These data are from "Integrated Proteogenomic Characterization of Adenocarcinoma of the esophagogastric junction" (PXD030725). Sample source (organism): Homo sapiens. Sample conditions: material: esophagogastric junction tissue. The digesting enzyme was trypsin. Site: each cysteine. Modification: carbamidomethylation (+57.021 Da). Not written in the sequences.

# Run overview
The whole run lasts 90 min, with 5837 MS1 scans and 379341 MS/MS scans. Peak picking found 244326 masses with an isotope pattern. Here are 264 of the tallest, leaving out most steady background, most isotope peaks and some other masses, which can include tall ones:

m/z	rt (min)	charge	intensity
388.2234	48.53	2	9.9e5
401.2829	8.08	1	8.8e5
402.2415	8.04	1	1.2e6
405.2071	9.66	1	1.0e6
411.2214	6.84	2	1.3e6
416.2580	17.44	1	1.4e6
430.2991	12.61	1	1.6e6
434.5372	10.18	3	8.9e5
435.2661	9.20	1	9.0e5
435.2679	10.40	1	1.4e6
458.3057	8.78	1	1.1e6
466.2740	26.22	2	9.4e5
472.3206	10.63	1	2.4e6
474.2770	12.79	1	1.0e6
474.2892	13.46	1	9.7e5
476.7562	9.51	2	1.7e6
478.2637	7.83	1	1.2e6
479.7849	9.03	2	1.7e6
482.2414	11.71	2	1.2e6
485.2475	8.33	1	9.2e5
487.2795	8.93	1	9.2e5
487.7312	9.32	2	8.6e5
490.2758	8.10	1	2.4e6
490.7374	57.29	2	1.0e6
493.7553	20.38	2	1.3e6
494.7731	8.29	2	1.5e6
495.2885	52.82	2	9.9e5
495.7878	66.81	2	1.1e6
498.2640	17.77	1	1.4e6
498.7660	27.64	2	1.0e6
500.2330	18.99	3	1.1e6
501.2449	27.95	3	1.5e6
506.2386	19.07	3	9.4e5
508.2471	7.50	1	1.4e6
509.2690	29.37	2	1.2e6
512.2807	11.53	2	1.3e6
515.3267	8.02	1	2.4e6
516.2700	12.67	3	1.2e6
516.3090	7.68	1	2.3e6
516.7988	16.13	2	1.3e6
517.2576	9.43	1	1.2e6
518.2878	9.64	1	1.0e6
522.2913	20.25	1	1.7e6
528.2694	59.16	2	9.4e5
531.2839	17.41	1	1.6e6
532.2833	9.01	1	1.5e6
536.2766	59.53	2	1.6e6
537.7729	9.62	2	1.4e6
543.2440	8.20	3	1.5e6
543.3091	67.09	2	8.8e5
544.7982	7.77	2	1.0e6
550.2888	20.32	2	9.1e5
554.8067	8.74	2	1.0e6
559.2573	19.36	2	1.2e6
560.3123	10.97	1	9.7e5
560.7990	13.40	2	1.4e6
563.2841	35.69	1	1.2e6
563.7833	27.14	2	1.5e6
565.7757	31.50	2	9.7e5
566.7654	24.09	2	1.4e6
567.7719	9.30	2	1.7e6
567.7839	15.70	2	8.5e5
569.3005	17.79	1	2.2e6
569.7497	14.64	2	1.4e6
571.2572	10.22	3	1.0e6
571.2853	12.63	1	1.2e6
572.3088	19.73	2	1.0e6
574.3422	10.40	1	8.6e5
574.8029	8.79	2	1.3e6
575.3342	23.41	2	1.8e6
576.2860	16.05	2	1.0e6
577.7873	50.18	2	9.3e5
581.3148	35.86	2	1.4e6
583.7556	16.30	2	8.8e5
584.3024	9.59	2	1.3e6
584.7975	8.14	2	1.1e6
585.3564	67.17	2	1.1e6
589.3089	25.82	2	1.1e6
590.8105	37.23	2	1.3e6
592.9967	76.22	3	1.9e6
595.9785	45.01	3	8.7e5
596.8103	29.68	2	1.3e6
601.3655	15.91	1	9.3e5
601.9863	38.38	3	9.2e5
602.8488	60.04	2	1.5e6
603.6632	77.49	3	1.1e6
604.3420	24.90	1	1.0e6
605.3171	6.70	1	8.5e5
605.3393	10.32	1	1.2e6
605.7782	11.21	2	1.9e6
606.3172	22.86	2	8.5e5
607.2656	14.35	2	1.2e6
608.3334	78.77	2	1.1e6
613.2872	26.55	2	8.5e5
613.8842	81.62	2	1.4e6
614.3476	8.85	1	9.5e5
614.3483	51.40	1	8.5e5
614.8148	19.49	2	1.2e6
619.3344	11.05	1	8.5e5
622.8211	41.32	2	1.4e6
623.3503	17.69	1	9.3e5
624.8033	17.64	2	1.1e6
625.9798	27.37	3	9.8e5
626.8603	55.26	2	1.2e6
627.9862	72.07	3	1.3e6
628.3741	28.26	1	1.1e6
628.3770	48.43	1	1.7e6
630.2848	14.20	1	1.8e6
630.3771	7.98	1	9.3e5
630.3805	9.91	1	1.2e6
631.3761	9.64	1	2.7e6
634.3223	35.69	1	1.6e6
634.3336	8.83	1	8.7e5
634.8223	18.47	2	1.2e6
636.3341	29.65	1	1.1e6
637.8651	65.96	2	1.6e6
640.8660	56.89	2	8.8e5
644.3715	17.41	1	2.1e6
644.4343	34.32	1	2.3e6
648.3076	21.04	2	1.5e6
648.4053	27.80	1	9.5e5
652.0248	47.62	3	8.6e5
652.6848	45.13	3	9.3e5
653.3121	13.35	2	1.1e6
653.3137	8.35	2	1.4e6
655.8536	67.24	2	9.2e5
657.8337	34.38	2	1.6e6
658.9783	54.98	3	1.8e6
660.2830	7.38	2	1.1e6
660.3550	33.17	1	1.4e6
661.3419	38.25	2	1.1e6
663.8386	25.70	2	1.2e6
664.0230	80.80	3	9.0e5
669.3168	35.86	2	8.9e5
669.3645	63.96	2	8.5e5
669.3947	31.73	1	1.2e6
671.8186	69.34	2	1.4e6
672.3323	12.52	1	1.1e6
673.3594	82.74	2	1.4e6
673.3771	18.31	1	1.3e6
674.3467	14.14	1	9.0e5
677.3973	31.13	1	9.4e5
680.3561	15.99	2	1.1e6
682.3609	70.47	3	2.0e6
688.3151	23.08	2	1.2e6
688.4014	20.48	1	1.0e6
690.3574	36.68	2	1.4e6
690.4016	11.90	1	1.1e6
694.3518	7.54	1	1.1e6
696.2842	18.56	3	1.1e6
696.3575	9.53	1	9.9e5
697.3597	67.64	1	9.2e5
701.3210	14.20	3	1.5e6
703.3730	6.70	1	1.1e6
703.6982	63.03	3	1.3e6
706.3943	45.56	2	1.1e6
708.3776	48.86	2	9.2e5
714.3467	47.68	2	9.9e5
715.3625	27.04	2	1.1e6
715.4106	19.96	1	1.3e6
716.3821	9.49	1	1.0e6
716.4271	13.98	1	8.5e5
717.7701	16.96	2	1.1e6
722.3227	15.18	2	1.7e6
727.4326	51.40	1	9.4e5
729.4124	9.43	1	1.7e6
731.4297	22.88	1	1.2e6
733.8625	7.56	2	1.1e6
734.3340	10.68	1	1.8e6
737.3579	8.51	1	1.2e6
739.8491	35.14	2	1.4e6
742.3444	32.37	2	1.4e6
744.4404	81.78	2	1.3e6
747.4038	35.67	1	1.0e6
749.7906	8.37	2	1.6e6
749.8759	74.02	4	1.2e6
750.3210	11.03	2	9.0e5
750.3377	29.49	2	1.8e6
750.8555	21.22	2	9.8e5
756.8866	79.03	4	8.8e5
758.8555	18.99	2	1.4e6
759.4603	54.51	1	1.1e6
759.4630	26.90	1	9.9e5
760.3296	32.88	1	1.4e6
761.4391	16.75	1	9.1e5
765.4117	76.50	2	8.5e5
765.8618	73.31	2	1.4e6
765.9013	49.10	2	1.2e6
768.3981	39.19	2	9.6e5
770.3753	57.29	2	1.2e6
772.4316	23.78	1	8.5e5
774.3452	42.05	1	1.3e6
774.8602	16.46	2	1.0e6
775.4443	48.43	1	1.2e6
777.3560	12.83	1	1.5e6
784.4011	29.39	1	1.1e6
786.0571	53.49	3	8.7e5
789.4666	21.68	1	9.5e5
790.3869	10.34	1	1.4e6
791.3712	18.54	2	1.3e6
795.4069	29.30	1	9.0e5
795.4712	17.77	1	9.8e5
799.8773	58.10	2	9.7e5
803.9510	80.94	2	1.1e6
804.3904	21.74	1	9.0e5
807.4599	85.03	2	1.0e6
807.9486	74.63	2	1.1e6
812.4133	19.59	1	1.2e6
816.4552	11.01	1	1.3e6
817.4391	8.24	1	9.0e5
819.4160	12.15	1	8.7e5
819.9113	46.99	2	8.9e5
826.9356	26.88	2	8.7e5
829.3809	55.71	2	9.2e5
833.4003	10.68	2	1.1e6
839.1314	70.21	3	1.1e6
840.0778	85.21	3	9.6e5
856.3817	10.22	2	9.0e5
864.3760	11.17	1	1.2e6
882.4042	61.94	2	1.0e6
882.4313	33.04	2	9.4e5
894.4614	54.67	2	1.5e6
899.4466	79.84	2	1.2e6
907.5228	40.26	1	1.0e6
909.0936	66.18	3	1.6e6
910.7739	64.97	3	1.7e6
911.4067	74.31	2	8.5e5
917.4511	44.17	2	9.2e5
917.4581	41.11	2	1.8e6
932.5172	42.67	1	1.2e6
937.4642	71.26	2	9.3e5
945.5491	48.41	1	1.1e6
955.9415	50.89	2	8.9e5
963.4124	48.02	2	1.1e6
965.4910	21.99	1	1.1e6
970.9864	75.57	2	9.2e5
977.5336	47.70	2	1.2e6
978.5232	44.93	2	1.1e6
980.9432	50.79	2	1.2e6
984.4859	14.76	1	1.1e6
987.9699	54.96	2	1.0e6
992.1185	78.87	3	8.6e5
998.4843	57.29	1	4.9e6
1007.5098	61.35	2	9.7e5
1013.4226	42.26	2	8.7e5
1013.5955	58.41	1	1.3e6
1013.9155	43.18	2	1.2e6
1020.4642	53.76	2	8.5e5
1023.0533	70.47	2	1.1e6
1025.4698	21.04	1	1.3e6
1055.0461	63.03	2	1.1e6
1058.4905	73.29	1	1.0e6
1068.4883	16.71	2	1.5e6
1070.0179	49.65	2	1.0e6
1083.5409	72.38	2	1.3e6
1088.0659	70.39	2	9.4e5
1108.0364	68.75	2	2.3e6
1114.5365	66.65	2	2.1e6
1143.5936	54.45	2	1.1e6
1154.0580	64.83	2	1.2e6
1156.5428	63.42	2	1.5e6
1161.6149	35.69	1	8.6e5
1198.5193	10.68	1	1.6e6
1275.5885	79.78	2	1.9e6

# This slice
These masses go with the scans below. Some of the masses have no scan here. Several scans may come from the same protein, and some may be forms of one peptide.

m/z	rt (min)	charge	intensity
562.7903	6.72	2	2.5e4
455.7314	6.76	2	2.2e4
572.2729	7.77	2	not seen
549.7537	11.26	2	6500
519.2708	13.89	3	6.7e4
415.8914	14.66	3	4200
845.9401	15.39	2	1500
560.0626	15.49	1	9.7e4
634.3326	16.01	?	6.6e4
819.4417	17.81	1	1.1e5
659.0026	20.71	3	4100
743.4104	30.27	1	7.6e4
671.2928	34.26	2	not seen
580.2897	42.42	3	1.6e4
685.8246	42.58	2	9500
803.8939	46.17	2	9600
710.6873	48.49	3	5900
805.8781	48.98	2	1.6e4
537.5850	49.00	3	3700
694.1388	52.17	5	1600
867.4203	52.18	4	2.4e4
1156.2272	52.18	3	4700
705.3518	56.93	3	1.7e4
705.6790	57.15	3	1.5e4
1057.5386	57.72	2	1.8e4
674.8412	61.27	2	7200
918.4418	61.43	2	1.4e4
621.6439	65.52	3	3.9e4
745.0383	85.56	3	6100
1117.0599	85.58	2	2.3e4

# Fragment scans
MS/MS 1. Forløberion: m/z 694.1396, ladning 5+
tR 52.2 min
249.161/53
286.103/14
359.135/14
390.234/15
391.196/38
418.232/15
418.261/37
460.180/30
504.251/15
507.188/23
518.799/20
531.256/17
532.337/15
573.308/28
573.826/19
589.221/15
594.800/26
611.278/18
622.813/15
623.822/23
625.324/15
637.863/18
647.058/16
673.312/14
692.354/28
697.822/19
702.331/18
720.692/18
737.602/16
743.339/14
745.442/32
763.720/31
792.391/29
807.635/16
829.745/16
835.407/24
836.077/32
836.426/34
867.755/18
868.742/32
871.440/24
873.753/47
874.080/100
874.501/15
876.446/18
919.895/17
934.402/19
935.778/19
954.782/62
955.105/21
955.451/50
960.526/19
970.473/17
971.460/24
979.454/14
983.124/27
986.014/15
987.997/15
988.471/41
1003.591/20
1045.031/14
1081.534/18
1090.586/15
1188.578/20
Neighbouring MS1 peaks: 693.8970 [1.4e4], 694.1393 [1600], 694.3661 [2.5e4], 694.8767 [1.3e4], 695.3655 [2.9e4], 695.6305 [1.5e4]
Interpretation: NIYLTGWDESQANHFAVHHDEEKDVITGLK
ID confidence: 99%
Annotation: 418.26 [y4]; 745.44 [y7 +DVI]; 623.82 [y11(2+)]; 692.35 [y12(2+) +H]; 988.00 [y17(2+)]; 1045.03 [y18(2+) +N]; 720.69 [y19(3+) +A]; 792.39 [y21(3+) +SQ]; 835.41 [y22(3+) +E]; 873.75 [y23(3+) +D]; 935.78 [y24(3+) +W]; 954.78 [y25(3+) +G]; 988.47 [y26(3+) +T]; 391.20 [b3 +NIY]; 979.45 [b25(3+)]; 359.14 [internal GWD]; 390.23 [internal IYL]; 460.18 [internal TGWD]; 874.08 [y23(3+) isotope]

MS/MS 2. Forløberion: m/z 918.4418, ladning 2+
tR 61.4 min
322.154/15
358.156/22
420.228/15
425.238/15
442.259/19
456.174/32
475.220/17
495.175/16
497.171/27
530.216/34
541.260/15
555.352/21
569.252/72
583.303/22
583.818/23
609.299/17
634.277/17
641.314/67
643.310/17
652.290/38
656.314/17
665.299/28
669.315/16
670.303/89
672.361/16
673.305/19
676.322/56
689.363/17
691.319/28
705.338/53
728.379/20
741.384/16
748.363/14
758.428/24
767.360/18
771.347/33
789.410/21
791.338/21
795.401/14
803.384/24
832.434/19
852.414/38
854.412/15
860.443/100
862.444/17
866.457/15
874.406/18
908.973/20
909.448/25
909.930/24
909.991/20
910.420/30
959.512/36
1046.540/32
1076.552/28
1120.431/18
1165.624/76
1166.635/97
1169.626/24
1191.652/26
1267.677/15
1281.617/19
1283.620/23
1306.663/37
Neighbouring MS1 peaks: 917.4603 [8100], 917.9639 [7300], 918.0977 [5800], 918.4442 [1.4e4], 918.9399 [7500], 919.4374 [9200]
Interpretation: VNNSDPYSVALSELGDR
ID confidence: 90%
Annotation: 676.32 [y6]; 789.41 [y7 +L]; 860.44 [y8 +A]; 959.51 [y9 +V]; 1046.54 [y10 +S]; 1306.66 [y12 +PY]; 530.22 [b5]; 803.38 [y15-NH3(2+)]; 909.45 [p-H2O(2+)]; 909.93 [p-NH3(2+)]

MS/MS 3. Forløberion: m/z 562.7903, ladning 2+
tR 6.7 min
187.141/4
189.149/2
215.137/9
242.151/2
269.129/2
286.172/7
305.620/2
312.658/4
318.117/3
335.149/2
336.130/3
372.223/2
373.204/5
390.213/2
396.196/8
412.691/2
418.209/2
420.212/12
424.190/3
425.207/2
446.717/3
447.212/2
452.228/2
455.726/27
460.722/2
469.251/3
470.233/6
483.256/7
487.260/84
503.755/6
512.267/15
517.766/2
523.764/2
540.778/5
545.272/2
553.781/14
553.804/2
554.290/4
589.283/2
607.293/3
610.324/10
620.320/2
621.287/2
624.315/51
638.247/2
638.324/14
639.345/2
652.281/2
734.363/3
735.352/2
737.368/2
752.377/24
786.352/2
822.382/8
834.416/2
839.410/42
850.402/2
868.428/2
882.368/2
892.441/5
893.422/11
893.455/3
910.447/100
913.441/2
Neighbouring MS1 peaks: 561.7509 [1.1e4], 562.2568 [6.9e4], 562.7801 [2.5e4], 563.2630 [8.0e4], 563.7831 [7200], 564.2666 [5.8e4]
Interpretation: TIASQHPNTR
ID confidence: 99%
Annotation: 390.21 [y3 +NTR]; 487.26 [y4 +P]; 624.32 [y5 +H]; 312.66 [y5(2+)]; 752.38 [y6 +Q]; 839.41 [y7 +S]; 420.21 [y7(2+)]; 910.45 [y8 +A]; 455.73 [y8(2+)]; 512.27 [y9(2+) +I]; 215.14 [b2 +TI]; 286.17 [b3 +A]; 373.20 [b4 +S]; 638.32 [b6 +QH]; 425.21 [b8(2+) +PN]; 469.25 [y4-H2O]; 470.23 [y4-NH3]; 607.29 [y5-NH3]; 734.36 [y6-H2O]; 735.35 [y6-NH3]; 822.38 [y7-NH3]; 892.44 [y8-H2O]; 893.42 [y8-NH3]; 446.72 [y8-H2O(2+)]; 447.21 [y8-NH3(2+)]; 503.76 [y9-NH3(2+)]; 483.26 [b5-H2O]; 620.32 [b6-H2O]; 621.29 [b6-NH3]; 187.14 [a2]; 610.32 [a6]; 553.78 [p-H2O(2+)]; 554.29 [p-NH3(2+)]; 424.19 [internal ASQH]

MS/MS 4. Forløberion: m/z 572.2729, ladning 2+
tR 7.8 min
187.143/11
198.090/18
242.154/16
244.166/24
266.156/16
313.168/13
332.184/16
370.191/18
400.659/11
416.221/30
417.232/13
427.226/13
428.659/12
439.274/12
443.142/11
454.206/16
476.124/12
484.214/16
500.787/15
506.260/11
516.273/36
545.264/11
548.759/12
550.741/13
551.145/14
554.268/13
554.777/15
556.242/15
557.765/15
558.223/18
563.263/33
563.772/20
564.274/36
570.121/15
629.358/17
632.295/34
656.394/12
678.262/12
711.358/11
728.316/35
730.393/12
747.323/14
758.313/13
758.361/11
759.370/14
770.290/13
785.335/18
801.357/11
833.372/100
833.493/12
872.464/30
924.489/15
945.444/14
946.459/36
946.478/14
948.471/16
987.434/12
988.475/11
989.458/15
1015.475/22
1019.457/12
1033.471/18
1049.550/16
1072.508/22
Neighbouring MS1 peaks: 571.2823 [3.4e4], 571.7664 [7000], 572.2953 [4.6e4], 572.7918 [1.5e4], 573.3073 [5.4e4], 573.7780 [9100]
Interpretation: QS(-h2o)ISNSESGPR
ID confidence: 90%
Annotation: 416.22 [y4]; 545.26 [y5 +E]; 632.30 [y6 +S]; 833.37 [y8 +SN]; 946.46 [y9 +I]; 1015.48 [y10 +S(-h2o)]; 198.09 [b2 +QS(-h2o)]; 728.32 [b7]; 563.26 [p-H2O(2+)]

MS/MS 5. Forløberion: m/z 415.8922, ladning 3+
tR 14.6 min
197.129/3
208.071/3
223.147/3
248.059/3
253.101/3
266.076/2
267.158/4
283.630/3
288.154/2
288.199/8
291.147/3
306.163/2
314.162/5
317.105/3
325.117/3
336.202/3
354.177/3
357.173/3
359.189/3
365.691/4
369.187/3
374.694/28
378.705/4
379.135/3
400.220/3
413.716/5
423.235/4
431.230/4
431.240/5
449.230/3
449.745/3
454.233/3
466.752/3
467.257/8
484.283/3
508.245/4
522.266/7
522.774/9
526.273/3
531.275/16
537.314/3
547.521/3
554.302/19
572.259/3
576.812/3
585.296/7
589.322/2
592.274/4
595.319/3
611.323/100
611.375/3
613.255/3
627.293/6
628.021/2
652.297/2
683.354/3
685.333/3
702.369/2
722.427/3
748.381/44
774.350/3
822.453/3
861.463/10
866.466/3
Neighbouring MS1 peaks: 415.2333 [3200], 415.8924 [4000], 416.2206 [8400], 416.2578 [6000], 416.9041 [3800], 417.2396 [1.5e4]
Interpretation: AIEALHGHELR
ID confidence: 99%
Annotation: 288.20 [y2 +LR]; 554.30 [y4 +HE]; 611.32 [y5 +G]; 306.16 [y5(2+)]; 748.38 [y6 +H]; 374.69 [y6(2+)]; 861.46 [y7 +L]; 431.24 [y7(2+)]; 466.75 [y8(2+) +A]; 531.28 [y9(2+) +E]; 400.22 [y3-NH3]; 365.69 [y6-H2O(2+)]; 522.27 [y9-H2O(2+)]

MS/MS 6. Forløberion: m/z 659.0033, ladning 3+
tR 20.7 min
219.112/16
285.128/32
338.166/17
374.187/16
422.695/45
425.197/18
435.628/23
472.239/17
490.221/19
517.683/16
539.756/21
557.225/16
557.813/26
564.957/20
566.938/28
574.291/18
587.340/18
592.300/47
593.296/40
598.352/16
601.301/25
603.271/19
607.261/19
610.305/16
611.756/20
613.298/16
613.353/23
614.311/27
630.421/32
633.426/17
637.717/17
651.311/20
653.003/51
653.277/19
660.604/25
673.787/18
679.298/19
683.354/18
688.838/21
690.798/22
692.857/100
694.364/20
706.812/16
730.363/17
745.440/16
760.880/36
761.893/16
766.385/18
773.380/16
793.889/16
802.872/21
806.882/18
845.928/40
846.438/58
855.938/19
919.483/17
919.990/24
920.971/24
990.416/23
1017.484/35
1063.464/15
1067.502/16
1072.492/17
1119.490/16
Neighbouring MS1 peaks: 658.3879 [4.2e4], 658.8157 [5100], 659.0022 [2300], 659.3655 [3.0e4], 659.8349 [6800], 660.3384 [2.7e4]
Interpretation: HFAVHHDEEKDVITGLK
ID confidence: 70%
Annotation: 630.42 [y6]; 745.44 [y7 +D]; 760.88 [y13(2+)]; 845.93 [y15(2+) +AV]; 919.48 [y16(2+) +F]; 592.30 [b5]; 422.70 [b7(2+) +HD]; 557.81 [y10-NH3(2+)]; 683.35 [y12-H2O(2+)]; 338.17 [b3-H2O]; 574.29 [b5-H2O]; 607.26 [b10-NH3(2+)]; 653.00 [p-H2O(3+)]; 472.24 [internal EKDV]; 919.99 [y16(2+) isotope]

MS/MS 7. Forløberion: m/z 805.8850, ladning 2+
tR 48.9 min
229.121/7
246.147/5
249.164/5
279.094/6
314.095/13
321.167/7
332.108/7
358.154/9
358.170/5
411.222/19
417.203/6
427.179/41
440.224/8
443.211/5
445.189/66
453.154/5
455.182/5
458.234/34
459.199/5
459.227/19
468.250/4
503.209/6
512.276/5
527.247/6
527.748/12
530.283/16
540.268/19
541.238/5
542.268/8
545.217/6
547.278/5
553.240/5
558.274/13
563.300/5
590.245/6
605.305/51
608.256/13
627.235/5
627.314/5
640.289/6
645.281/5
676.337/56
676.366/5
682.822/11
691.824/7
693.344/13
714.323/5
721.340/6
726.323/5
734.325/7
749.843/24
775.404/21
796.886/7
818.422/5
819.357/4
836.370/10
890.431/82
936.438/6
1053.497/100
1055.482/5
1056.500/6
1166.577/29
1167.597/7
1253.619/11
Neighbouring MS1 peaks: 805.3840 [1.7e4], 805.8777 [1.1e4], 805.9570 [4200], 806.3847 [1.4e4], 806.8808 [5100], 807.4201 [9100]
Interpretation: LDESIYDVAFHSSK
ID confidence: 99%
Annotation: 458.23 [y4]; 605.31 [y5 +F]; 676.34 [y6 +A]; 775.40 [y7 +V]; 890.43 [y8 +D]; 1053.50 [y9 +Y]; 527.25 [y9(2+)]; 1166.58 [y10 +I]; 1253.62 [y11 +S]; 627.31 [y11(2+)]; 691.82 [y12(2+) +E]; 229.12 [b2 +LD]; 358.15 [b3 +E]; 445.19 [b4 +S]; 558.27 [b5 +I]; 721.34 [b6 +Y]; 836.37 [b7 +D]; 440.22 [y4-H2O]; 682.82 [y12-H2O(2+)]; 427.18 [b4-H2O]; 540.27 [b5-H2O]; 530.28 [a5]; 693.34 [a6]; 796.89 [p-H2O(2+)]; 279.09 [internal YD]; 314.10 [internal DES-H2O]; 332.11 [internal DES]; 459.20 [internal FHSS]

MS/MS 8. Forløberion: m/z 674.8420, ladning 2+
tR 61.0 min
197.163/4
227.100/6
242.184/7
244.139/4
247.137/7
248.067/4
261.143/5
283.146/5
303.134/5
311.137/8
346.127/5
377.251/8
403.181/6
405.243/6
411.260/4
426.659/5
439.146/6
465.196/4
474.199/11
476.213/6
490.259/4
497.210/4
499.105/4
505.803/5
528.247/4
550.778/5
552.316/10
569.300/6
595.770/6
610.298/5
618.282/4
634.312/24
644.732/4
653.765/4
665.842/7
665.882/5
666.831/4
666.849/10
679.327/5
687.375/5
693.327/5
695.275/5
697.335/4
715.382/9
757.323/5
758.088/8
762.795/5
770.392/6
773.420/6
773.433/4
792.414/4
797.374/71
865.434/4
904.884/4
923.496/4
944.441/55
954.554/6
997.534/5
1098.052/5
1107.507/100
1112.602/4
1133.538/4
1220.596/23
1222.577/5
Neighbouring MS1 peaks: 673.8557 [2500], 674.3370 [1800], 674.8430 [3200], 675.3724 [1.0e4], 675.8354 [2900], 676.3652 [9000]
Interpretation: KIYFYWLCR
ID confidence: 80%
Other candidates: KIYFYWICR, 15%
These differ only by I and L, which have the same mass.
Annotation (best match): 634.31 [y4]; 797.37 [y5 +Y]; 944.44 [y6 +F]; 1107.51 [y7 +Y]; 1220.60 [y8 +I]; 242.18 [b2 +KI]; 405.24 [b3 +Y]; 552.32 [b4 +F]; 715.38 [b5 +Y]; 377.25 [a3]; 665.84 [p-H2O(2+)]; 311.14 [internal YF]; 474.20 [internal YFY]; 610.30 [internal FYWL]

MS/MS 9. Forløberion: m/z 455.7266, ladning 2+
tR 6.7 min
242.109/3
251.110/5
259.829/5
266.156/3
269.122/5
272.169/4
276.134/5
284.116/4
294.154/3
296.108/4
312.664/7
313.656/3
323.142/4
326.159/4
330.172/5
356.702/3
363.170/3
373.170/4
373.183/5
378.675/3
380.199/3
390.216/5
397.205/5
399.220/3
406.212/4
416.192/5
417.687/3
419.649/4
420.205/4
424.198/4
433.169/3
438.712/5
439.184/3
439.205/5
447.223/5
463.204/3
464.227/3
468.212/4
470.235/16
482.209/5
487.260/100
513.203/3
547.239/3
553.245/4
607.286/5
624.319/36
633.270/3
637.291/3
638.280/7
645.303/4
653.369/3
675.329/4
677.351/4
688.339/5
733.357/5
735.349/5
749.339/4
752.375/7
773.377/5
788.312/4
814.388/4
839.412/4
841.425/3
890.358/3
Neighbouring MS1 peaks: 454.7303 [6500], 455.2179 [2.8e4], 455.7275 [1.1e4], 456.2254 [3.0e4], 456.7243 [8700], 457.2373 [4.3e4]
Relative to scan 3, this peptide measures about 214.13 Da lighter. Shared peaks include scan 3's y3, y4, y5, y5(2+), y6, y7 and y7(2+). Shifted by that mass: that scan's b6 to 424.20 (b4 here).
Interpretation: ASQHPNTR
ID confidence: 99%
Annotation: 390.22 [y3 +NTR]; 487.26 [y4 +P]; 624.32 [y5 +H]; 312.66 [y5(2+)]; 752.38 [y6 +Q]; 839.41 [y7 +S]; 420.21 [y7(2+)]; 424.20 [b4]; 373.18 [y3-NH3]; 470.24 [y4-NH3]; 607.29 [y5-NH3]; 735.35 [y6-NH3]; 269.12 [b3-H2O]; 447.22 [p-NH3(2+)]

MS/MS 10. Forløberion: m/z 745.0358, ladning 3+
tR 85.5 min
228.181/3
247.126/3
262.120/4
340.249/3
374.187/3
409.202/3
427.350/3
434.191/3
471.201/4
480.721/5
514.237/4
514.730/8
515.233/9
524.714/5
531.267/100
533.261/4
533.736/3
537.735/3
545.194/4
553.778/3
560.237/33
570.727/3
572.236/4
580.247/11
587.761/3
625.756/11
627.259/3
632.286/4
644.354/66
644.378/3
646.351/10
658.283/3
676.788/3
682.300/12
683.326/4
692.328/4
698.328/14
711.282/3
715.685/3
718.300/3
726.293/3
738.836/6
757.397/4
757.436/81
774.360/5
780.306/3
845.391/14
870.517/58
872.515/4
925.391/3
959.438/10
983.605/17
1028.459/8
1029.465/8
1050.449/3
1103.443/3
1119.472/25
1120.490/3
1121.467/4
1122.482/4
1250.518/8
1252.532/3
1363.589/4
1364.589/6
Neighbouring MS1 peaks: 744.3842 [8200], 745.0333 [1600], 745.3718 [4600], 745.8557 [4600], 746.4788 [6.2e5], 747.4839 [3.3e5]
Interpretation: APAACLNFNCMLILLPVCR
ID confidence: 98%
Annotation: 531.27 [y4]; 644.35 [y5 +L]; 757.44 [y6 +L]; 870.52 [y7 +I]; 983.61 [y8 +L]; 471.20 [b5]; 698.33 [b7 +LN]; 845.39 [b8 +F]; 959.44 [b9 +N]; 1119.47 [b10 +C]; 1250.52 [b11 +M]; 1363.59 [b12 +L]; 514.24 [y4-NH3]; 262.12 [internal NF]; 1364.59 [b12 isotope]

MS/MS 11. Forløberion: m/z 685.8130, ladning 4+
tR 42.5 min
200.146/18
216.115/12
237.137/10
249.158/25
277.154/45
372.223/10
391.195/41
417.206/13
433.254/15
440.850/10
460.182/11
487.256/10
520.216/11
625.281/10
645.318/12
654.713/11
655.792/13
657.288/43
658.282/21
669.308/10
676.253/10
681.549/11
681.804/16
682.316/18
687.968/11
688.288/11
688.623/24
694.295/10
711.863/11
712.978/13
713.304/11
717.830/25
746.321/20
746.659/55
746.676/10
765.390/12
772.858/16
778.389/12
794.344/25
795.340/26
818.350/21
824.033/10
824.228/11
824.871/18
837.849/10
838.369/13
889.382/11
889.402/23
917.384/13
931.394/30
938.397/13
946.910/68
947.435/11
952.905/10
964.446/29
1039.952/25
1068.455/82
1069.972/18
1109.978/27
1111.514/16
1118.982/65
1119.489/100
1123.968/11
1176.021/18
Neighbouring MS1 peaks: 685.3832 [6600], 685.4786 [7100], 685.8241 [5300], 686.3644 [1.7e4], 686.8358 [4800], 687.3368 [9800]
Compared with scan 1, the neutral mass is about 726.44 Da lighter. The peaks in common include that scan's b3. Moved by the same mass, divided by the ion's charge: scan 1's y18(2+) to 681.80 (y11(2+) here), y26(3+) to 746.32 (y19(3+) here).
Interpretation: NIYLTGWDESQANHFAVHHDEEK
ID confidence: 99%
Annotation: 520.22 [y4]; 657.29 [y5 +H]; 794.34 [y6 +H]; 964.45 [y8 +AV]; 1111.51 [y9 +F]; 681.80 [y11(2+) +NH]; 824.87 [y14(2+) +SQA]; 889.40 [y15(2+) +E]; 946.91 [y16(2+) +D]; 1039.95 [y17(2+) +W]; 1068.46 [y18(2+) +G]; 1118.98 [y19(2+) +T]; 746.32 [y19(3+)]; 838.37 [y21(3+) +YL]; 391.20 [b3 +NIY]; 947.44 [y8-NH3]; 772.86 [y13-NH3(2+)]; 938.40 [y16-NH3(2+)]; 1109.98 [y19-H2O(2+)]; 487.26 [b4-NH3]; 645.32 [b6-NH3]; 681.55 [p-NH3(4+)]; 249.16 [internal IY-CO]; 277.15 [internal IY]; 460.18 [internal TGWD]; 1119.49 [y19(2+) isotope]

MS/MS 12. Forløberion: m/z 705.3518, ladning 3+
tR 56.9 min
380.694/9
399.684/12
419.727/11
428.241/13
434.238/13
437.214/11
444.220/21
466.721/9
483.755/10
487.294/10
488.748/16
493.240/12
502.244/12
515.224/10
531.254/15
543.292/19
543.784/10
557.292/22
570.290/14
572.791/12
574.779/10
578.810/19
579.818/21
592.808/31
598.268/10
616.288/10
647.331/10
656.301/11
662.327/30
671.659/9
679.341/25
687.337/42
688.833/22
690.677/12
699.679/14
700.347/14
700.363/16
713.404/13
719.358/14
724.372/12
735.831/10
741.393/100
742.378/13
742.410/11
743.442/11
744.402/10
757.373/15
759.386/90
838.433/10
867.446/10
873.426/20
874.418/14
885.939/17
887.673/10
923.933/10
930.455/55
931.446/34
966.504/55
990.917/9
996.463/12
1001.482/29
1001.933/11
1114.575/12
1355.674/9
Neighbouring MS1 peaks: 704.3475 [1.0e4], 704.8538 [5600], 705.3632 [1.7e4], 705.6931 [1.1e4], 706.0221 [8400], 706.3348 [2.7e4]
Interpretation: IKECPIPQFAGNPPMTWK
ID confidence: 99%
Annotation: 434.24 [y3 +TWK]; 662.33 [y5 +PM]; 759.39 [y6 +P]; 873.43 [y7 +N]; 437.21 [y7(2+)]; 930.46 [y8 +G]; 1001.48 [y9 +A]; 574.78 [y10(2+) +F]; 687.34 [y12(2+) +PQ]; 531.25 [b4]; 741.39 [b6 +PI]; 419.73 [b7(2+) +P]; 966.50 [b8 +Q]; 483.76 [b8(2+)]; 557.29 [b9(2+) +F]; 592.81 [b10(2+) +A]; 1355.67 [b12 +GN]; 724.37 [b6-NH3]; 699.68 [p-NH3(3+)]; 444.22 [internal PQFA]; 515.22 [internal KECP]

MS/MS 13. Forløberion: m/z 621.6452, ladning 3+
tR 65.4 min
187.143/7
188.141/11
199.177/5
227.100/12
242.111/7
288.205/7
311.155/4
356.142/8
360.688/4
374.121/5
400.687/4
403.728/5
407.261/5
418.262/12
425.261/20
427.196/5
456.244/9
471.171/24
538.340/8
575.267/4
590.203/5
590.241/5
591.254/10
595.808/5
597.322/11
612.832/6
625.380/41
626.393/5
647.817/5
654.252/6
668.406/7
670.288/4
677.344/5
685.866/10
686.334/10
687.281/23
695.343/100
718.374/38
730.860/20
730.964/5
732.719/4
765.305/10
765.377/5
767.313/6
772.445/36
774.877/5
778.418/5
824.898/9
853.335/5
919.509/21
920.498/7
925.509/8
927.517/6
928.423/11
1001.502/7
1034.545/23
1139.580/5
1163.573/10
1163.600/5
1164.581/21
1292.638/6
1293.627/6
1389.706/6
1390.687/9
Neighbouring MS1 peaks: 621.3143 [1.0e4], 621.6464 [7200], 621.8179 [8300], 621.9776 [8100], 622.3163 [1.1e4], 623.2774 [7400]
Interpretation: TLTSAPEEDFFSIHIR
ID confidence: 99%
Annotation: 288.21 [y2 +IR]; 425.26 [y3 +H]; 538.34 [y4 +I]; 625.38 [y5 +S]; 772.45 [y6 +F]; 919.51 [y7 +F]; 1034.55 [y8 +D]; 1163.57 [y9 +E]; 1292.64 [y10 +E]; 1389.71 [y11 +P]; 695.34 [y11(2+)]; 730.86 [y12(2+) +A]; 824.90 [y14(2+) +TS]; 686.33 [y11-H2O(2+)]; 765.38 [y13-H2O(2+)]; 456.24 [b5-H2O]; 187.14 [a2]; 227.10 [internal PE]; 356.14 [internal PEE]; 374.12 [internal EED]; 471.17 [internal PEED]; 765.31 [internal PEEDFF]

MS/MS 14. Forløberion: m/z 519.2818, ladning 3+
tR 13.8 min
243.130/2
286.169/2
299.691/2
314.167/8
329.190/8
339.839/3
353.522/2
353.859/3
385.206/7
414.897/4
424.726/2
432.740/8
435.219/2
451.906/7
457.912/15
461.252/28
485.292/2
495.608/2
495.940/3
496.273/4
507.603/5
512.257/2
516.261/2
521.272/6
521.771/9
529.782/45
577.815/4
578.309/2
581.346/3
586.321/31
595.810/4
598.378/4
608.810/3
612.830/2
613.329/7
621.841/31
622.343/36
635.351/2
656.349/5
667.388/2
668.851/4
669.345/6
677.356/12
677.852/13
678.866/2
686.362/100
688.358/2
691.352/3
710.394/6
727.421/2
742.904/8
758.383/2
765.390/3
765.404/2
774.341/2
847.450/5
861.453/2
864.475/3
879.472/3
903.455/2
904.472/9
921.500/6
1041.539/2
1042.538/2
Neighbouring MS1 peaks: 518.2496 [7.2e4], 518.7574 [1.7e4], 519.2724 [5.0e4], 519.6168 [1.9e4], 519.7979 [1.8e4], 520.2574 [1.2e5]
Relative to scan 5, the neutral mass is about 310.17 Da heavier. Moved by the same mass, divided by the ion's charge: that scan's y2 to 598.38 (y5 here), y4 to 864.48 (y7 here), y5 to 921.50 (y8 here), y5(2+) to 461.25 (y8(2+) here), y6(2+) to 529.78 (y9(2+) here).
Interpretation: AIEALHGHELRPGR
ID confidence: 99%
Annotation: 329.19 [y3 +PGR]; 485.29 [y4 +R]; 598.38 [y5 +L]; 299.69 [y5(2+)]; 727.42 [y6 +E]; 864.48 [y7 +H]; 432.74 [y7(2+)]; 921.50 [y8 +G]; 461.25 [y8(2+)]; 529.78 [y9(2+) +H]; 586.32 [y10(2+) +L]; 621.84 [y11(2+) +A]; 414.90 [y11(3+)]; 686.36 [y12(2+) +E]; 457.91 [y12(3+)]; 742.90 [y13(2+) +I]; 495.61 [y13(3+)]; 314.17 [b3 +AIE]; 385.21 [b4 +A]; 635.35 [b6 +LH]; 581.35 [y5-NH3]; 710.39 [y6-NH3]; 847.45 [y7-NH3]; 904.47 [y8-NH3]; 521.27 [y9-NH3(2+)]; 577.82 [y10-NH3(2+)]; 613.33 [y11-NH3(2+)]; 677.36 [y12-H2O(2+)]; 677.85 [y12-NH3(2+)]; 495.94 [y13(3+) isotope]; 496.27 [y13(3+) 2nd isotope]; 622.34 [y11(2+) isotope]

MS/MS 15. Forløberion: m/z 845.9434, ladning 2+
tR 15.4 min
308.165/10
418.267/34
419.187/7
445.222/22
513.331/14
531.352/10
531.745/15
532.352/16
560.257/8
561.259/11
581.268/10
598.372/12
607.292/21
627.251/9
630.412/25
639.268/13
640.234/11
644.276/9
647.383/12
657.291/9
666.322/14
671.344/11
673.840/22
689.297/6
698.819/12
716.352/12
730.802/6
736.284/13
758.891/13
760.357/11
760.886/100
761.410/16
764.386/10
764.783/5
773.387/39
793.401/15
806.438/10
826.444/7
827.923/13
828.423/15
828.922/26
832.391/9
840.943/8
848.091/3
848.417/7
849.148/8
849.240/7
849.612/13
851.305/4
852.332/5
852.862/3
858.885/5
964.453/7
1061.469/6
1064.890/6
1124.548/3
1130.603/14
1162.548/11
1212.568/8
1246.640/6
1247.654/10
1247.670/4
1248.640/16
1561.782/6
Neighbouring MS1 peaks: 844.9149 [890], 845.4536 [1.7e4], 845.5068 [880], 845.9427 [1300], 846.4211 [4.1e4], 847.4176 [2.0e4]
Interpretation: AVHHDEEKDVITGLK
ID confidence: 99%
Annotation: 418.27 [y4]; 531.35 [y5 +I]; 630.41 [y6 +V]; 1246.64 [y11]; 760.89 [y13(2+) +HH]; 445.22 [b4]; 560.26 [b5 +D]; 689.30 [b6 +E]; 1061.47 [b9 +EKD]; 716.35 [b13(2+)]; 513.33 [y5-H2O]; 764.39 [b14-NH3(2+)]

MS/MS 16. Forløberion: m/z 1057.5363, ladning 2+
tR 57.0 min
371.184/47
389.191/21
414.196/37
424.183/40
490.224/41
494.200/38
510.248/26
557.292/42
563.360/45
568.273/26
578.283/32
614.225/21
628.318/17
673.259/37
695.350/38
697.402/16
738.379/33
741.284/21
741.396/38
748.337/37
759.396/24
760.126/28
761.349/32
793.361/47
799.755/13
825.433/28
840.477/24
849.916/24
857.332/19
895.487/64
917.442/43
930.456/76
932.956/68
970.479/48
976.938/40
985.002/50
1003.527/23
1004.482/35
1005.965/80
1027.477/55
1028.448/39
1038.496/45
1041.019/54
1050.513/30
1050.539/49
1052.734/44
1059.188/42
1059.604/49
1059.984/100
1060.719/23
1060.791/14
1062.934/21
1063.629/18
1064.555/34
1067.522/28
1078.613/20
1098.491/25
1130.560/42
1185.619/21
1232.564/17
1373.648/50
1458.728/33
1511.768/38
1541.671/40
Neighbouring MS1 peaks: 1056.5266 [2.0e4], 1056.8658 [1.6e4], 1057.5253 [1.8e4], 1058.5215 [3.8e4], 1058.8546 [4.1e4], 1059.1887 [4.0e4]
The same neutral mass as scan 12, in a different charge state and at about the same time. The peaks in common include scan 12's b6, b9(2+), y6 and y8.
Interpretation: IKECPIPQFAGNPPMTWK
ID confidence: 90%
Annotation: 759.40 [y6]; 930.46 [y8 +GN]; 1373.65 [y12]; 628.32 [b5]; 741.40 [b6 +I]; 557.29 [b9(2+) +PQF]; 1130.56 [y10-H2O]

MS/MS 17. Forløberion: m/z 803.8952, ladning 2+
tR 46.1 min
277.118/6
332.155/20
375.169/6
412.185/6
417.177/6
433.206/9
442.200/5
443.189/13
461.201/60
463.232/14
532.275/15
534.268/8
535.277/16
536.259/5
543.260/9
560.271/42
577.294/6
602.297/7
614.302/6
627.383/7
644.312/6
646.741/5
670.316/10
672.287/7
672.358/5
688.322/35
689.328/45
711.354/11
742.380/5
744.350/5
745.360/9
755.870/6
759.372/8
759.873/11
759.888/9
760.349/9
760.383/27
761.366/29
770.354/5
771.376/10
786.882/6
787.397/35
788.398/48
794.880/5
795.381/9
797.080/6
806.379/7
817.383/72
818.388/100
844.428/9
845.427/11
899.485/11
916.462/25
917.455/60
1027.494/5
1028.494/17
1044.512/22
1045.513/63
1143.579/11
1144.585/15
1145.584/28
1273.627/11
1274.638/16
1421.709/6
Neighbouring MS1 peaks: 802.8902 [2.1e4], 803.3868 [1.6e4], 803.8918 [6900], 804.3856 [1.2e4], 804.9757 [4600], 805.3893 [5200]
Interpretation: EKKSCGQVVEEWK
ID confidence: 40%
Other candidates: MFAVGVGNAVEDELR, 5%
The fragments do not clearly separate these candidates.
Annotation (best match): 818.39 [b7]; 917.46 [b8 +V]; 1145.58 [b10 +VE]; 794.88 [p-H2O(2+)]; 795.38 [p-NH3(2+)]
Looks chimeric with: SPFEVQVGPEAGMQK (2+, m/z 802.39): 461.20 [b4]; 463.23 [y4]; 534.27 [y5]; 560.27 [b5]; 787.40 [b7]; 817.38 [y8]; 1044.51 [y10]; 1143.58 [y11]

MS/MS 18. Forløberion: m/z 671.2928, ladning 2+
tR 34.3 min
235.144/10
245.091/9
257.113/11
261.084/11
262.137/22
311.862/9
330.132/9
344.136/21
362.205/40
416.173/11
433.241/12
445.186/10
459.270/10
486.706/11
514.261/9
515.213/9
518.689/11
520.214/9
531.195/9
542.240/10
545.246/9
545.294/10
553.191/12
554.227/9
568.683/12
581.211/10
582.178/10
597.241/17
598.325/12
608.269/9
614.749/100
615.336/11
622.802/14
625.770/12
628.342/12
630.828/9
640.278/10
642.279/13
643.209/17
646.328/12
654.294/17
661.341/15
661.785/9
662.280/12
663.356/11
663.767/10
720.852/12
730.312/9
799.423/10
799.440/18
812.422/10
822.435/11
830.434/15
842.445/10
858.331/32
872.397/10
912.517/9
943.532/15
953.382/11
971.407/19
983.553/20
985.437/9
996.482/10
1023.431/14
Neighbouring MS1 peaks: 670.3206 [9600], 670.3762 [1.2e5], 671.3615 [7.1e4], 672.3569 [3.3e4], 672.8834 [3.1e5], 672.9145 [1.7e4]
Interpretation: LPCICTYN(deam)GDK
ID confidence: 85%
Annotation: 262.14 [y2 +DK]; 597.24 [y5 +YN(deam)G]; 858.33 [y7 +CT]; 971.41 [y8 +I]; 614.75 [y10(2+) +PC]; 1023.43 [b8]; 416.17 [y4-H2O]; 953.38 [y8-H2O]; 662.28 [p-H2O(2+)]

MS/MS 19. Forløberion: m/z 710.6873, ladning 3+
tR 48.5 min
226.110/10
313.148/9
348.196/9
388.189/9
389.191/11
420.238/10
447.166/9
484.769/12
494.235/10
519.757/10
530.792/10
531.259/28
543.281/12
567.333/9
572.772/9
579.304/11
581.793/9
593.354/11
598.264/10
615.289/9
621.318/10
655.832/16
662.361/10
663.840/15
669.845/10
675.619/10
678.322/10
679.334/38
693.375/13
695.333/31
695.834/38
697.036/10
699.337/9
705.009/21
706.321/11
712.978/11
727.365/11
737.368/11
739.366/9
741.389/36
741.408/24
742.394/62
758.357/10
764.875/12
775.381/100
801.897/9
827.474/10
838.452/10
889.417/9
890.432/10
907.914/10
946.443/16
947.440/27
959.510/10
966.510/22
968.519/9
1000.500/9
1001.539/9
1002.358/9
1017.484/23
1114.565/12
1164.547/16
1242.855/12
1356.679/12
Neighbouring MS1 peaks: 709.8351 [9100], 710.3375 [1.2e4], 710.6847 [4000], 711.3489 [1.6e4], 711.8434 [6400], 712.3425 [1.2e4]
Compared with scan 16, the neutral mass is about 15.98 Da heavier. Shared peaks include scan 16's b6. Moved by the same mass: that scan's y6 to 775.38, y8 to 946.44.
Interpretation: IKECPIPQFAGNPPM(ox)TWK
ID confidence: 99%
Annotation: 678.32 [y5]; 775.38 [y6 +P]; 388.19 [y6(2+)]; 889.42 [y7 +N]; 946.44 [y8 +G]; 1017.48 [y9 +A]; 1164.55 [y10 +F]; 695.33 [y12(2+) +PQ]; 531.26 [b4]; 741.39 [b6 +PI]; 838.45 [b7 +P]; 966.51 [b8 +Q]; 621.32 [b11(2+) +FAG]; 758.36 [y6-NH3]; 890.43 [b16-H2O(2+)]; 705.01 [p-NH3(3+)]; 615.29 [internal PQFAGN]; 695.83 [y12(2+) isotope]

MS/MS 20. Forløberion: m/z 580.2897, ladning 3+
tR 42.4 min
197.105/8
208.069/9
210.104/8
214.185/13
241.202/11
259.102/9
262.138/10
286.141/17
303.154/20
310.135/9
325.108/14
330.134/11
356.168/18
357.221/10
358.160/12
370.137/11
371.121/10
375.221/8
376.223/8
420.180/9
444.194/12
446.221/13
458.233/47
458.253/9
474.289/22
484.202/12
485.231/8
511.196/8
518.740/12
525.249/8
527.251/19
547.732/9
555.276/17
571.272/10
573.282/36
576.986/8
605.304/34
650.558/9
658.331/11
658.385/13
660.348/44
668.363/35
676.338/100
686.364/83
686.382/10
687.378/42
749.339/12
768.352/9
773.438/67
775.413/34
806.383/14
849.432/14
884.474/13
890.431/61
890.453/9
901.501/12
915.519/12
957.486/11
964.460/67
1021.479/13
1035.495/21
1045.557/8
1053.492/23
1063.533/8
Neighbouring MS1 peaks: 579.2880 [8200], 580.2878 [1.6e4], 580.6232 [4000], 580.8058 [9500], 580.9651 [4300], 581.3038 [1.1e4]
Compared with scan 7, the neutral mass is about 128.09 Da heavier. Shared peaks include that scan's y4, y5, y6, y7, y8, y9 and y9(2+). Shifted by that mass: scan 7's b4 to 573.28 (b5 here), b5 to 686.36 (b6 here), b6 to 849.43 (b7 here), b7 to 964.46 (b8 here).
Interpretation: KLDESIYDVAFHSSK
ID confidence: 99%
Annotation: 458.23 [y4]; 605.30 [y5 +F]; 303.15 [y5(2+)]; 676.34 [y6 +A]; 775.41 [y7 +V]; 890.43 [y8 +D]; 1053.49 [y9 +Y]; 527.25 [y9(2+)]; 749.34 [y13(2+)]; 573.28 [b5]; 686.36 [b6 +I]; 849.43 [b7 +Y]; 964.46 [b8 +D]; 1063.53 [b9 +V]; 658.33 [y6-H2O]; 1035.50 [y9-H2O]; 518.74 [y9-NH3(2+)]; 555.28 [b5-H2O]; 668.36 [b6-H2O]; 286.14 [internal DVA]; 356.17 [internal AFH]; 358.16 [internal LDE]

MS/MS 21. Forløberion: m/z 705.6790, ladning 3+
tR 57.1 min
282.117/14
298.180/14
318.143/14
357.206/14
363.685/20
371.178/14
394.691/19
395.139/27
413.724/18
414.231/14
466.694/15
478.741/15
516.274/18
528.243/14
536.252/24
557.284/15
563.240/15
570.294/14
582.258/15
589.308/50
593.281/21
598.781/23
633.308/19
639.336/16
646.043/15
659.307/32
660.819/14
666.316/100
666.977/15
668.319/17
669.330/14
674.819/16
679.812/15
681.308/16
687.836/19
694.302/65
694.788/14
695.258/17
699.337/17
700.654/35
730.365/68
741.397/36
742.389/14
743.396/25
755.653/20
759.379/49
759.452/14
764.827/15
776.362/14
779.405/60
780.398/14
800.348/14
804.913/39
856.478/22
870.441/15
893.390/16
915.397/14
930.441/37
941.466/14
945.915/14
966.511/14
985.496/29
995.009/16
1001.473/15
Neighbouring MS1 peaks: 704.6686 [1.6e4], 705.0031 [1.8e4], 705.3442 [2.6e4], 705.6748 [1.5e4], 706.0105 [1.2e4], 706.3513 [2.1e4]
Interpretation: IKECPIPQFAGNPPMTWK picked at isotope +1
ID confidence: 50%
Annotation: 759.38 [y6]; 930.44 [y8 +GN]; 1001.47 [y9 +A]; 741.40 [b6]; 966.51 [b8 +PQ]; 557.28 [b9(2+) +F]; 669.33 [b12-H2O(2+)]; 699.34 [p-H2O(3+)]

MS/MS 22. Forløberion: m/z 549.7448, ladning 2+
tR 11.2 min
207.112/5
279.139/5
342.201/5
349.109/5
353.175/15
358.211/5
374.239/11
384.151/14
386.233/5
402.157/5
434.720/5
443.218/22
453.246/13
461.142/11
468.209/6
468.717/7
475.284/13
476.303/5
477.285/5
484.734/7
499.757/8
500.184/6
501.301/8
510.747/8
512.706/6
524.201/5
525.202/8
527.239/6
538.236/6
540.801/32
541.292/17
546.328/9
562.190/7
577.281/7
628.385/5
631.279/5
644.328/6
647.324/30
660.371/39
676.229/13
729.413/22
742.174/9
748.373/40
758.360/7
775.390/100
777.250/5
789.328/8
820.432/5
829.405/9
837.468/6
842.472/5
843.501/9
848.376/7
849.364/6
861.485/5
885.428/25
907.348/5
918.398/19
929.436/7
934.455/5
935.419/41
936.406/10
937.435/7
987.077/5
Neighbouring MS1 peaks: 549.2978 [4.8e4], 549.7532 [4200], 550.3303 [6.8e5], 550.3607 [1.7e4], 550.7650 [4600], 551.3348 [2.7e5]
Interpretation: YCN(deam)NATNLK
ID confidence: 85%
Other candidates: YCNN(deam)ATNLK, 15%
Too few site-determining ions to place the modification firmly.
Annotation (best match): 374.24 [y3 +NLK]; 475.28 [y4 +T]; 546.33 [y5 +A]; 660.37 [y6 +N]; 775.39 [y7 +N(deam)]; 935.42 [y8 +C]; 468.21 [y8(2+)]; 758.36 [y7-NH3]; 918.40 [y8-NH3]; 402.16 [internal N(deam)NAT]; 461.14 [internal CN(deam)NA]

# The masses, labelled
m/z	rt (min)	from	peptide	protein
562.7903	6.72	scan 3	TIASQHPNTR	CYBB
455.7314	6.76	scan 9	ASQHPNTR	CYBB
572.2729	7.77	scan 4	QS(-h2o)ISNSESGPR	CYBB
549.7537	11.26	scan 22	YCN(deam)NATNLK (site uncertain)	CYBB
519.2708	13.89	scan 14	AIEALHGHELRPGR	RBM14
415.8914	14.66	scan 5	AIEALHGHELR	RBM14
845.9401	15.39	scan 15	AVHHDEEKDVITGLK	CYBB
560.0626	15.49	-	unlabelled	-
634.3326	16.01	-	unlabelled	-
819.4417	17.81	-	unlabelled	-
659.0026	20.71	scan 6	HFAVHHDEEKDVITGLK (uncertain)	CYBB, if the peptide is right
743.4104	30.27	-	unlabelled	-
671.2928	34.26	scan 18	LPCICTYN(deam)GDK	STRN3
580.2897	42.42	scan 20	KLDESIYDVAFHSSK	STRN3
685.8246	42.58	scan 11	NIYLTGWDESQANHFAVHHDEEK	CYBB
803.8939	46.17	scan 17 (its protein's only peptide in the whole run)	EKKSCGQVVEEWK (only a guess)	ATP1B2, if the peptide is right (rests on one peptide)
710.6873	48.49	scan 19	IKECPIPQFAGNPPM(ox)TWK	CYBB
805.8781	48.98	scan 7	LDESIYDVAFHSSK	STRN3
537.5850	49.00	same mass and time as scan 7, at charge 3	LDESIYDVAFHSSK	STRN3
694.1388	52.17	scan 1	NIYLTGWDESQANHFAVHHDEEKDVITGLK	CYBB
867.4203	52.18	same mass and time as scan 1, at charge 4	NIYLTGWDESQANHFAVHHDEEKDVITGLK	CYBB
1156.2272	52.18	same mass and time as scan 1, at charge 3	NIYLTGWDESQANHFAVHHDEEKDVITGLK	CYBB
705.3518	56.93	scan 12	IKECPIPQFAGNPPMTWK	CYBB
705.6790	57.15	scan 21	IKECPIPQFAGNPPMTWK picked at isotope +1 (only a guess)	CYBB, if the peptide is right
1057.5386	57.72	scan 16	IKECPIPQFAGNPPMTWK	CYBB
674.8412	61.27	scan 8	KIYFYWLCR (I or L uncertain)	CYBB (or a close relative)
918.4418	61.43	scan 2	VNNSDPYSVALSELGDR	CYBB
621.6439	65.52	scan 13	TLTSAPEEDFFSIHIR	CYBB (or a close relative)
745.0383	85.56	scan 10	APAACLNFNCMLILLPVCR	CYBB
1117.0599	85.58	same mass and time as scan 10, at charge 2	APAACLNFNCMLILLPVCR	CYBB

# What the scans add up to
- Scans 1, 2, 3, 4, 8, 9, 10, 11, 12, 13, 15, 16, 19 and 22: 12 peptides of NADPH oxidase 2 (CYBB, P04839). These scans cover residues 55-73, 131-147, 254-271, 341-356, 427-435, 438-446, 477-506, 522-531 and 549-559 of its 570 residues. 2 of the peptides could also come from a close relative. Scans 6 and 21 may belong here too.
- Scans 5 and 14: 2 peptides of RNA-binding protein 14 (RBM14, Q96PK6). These scans cover residues 51-64 of its 669 residues.
- Scans 7, 18 and 20: 3 peptides of Striatin-3 (STRN3, Q13033). These scans cover residues 619-629 and 767-781 of its 797 residues.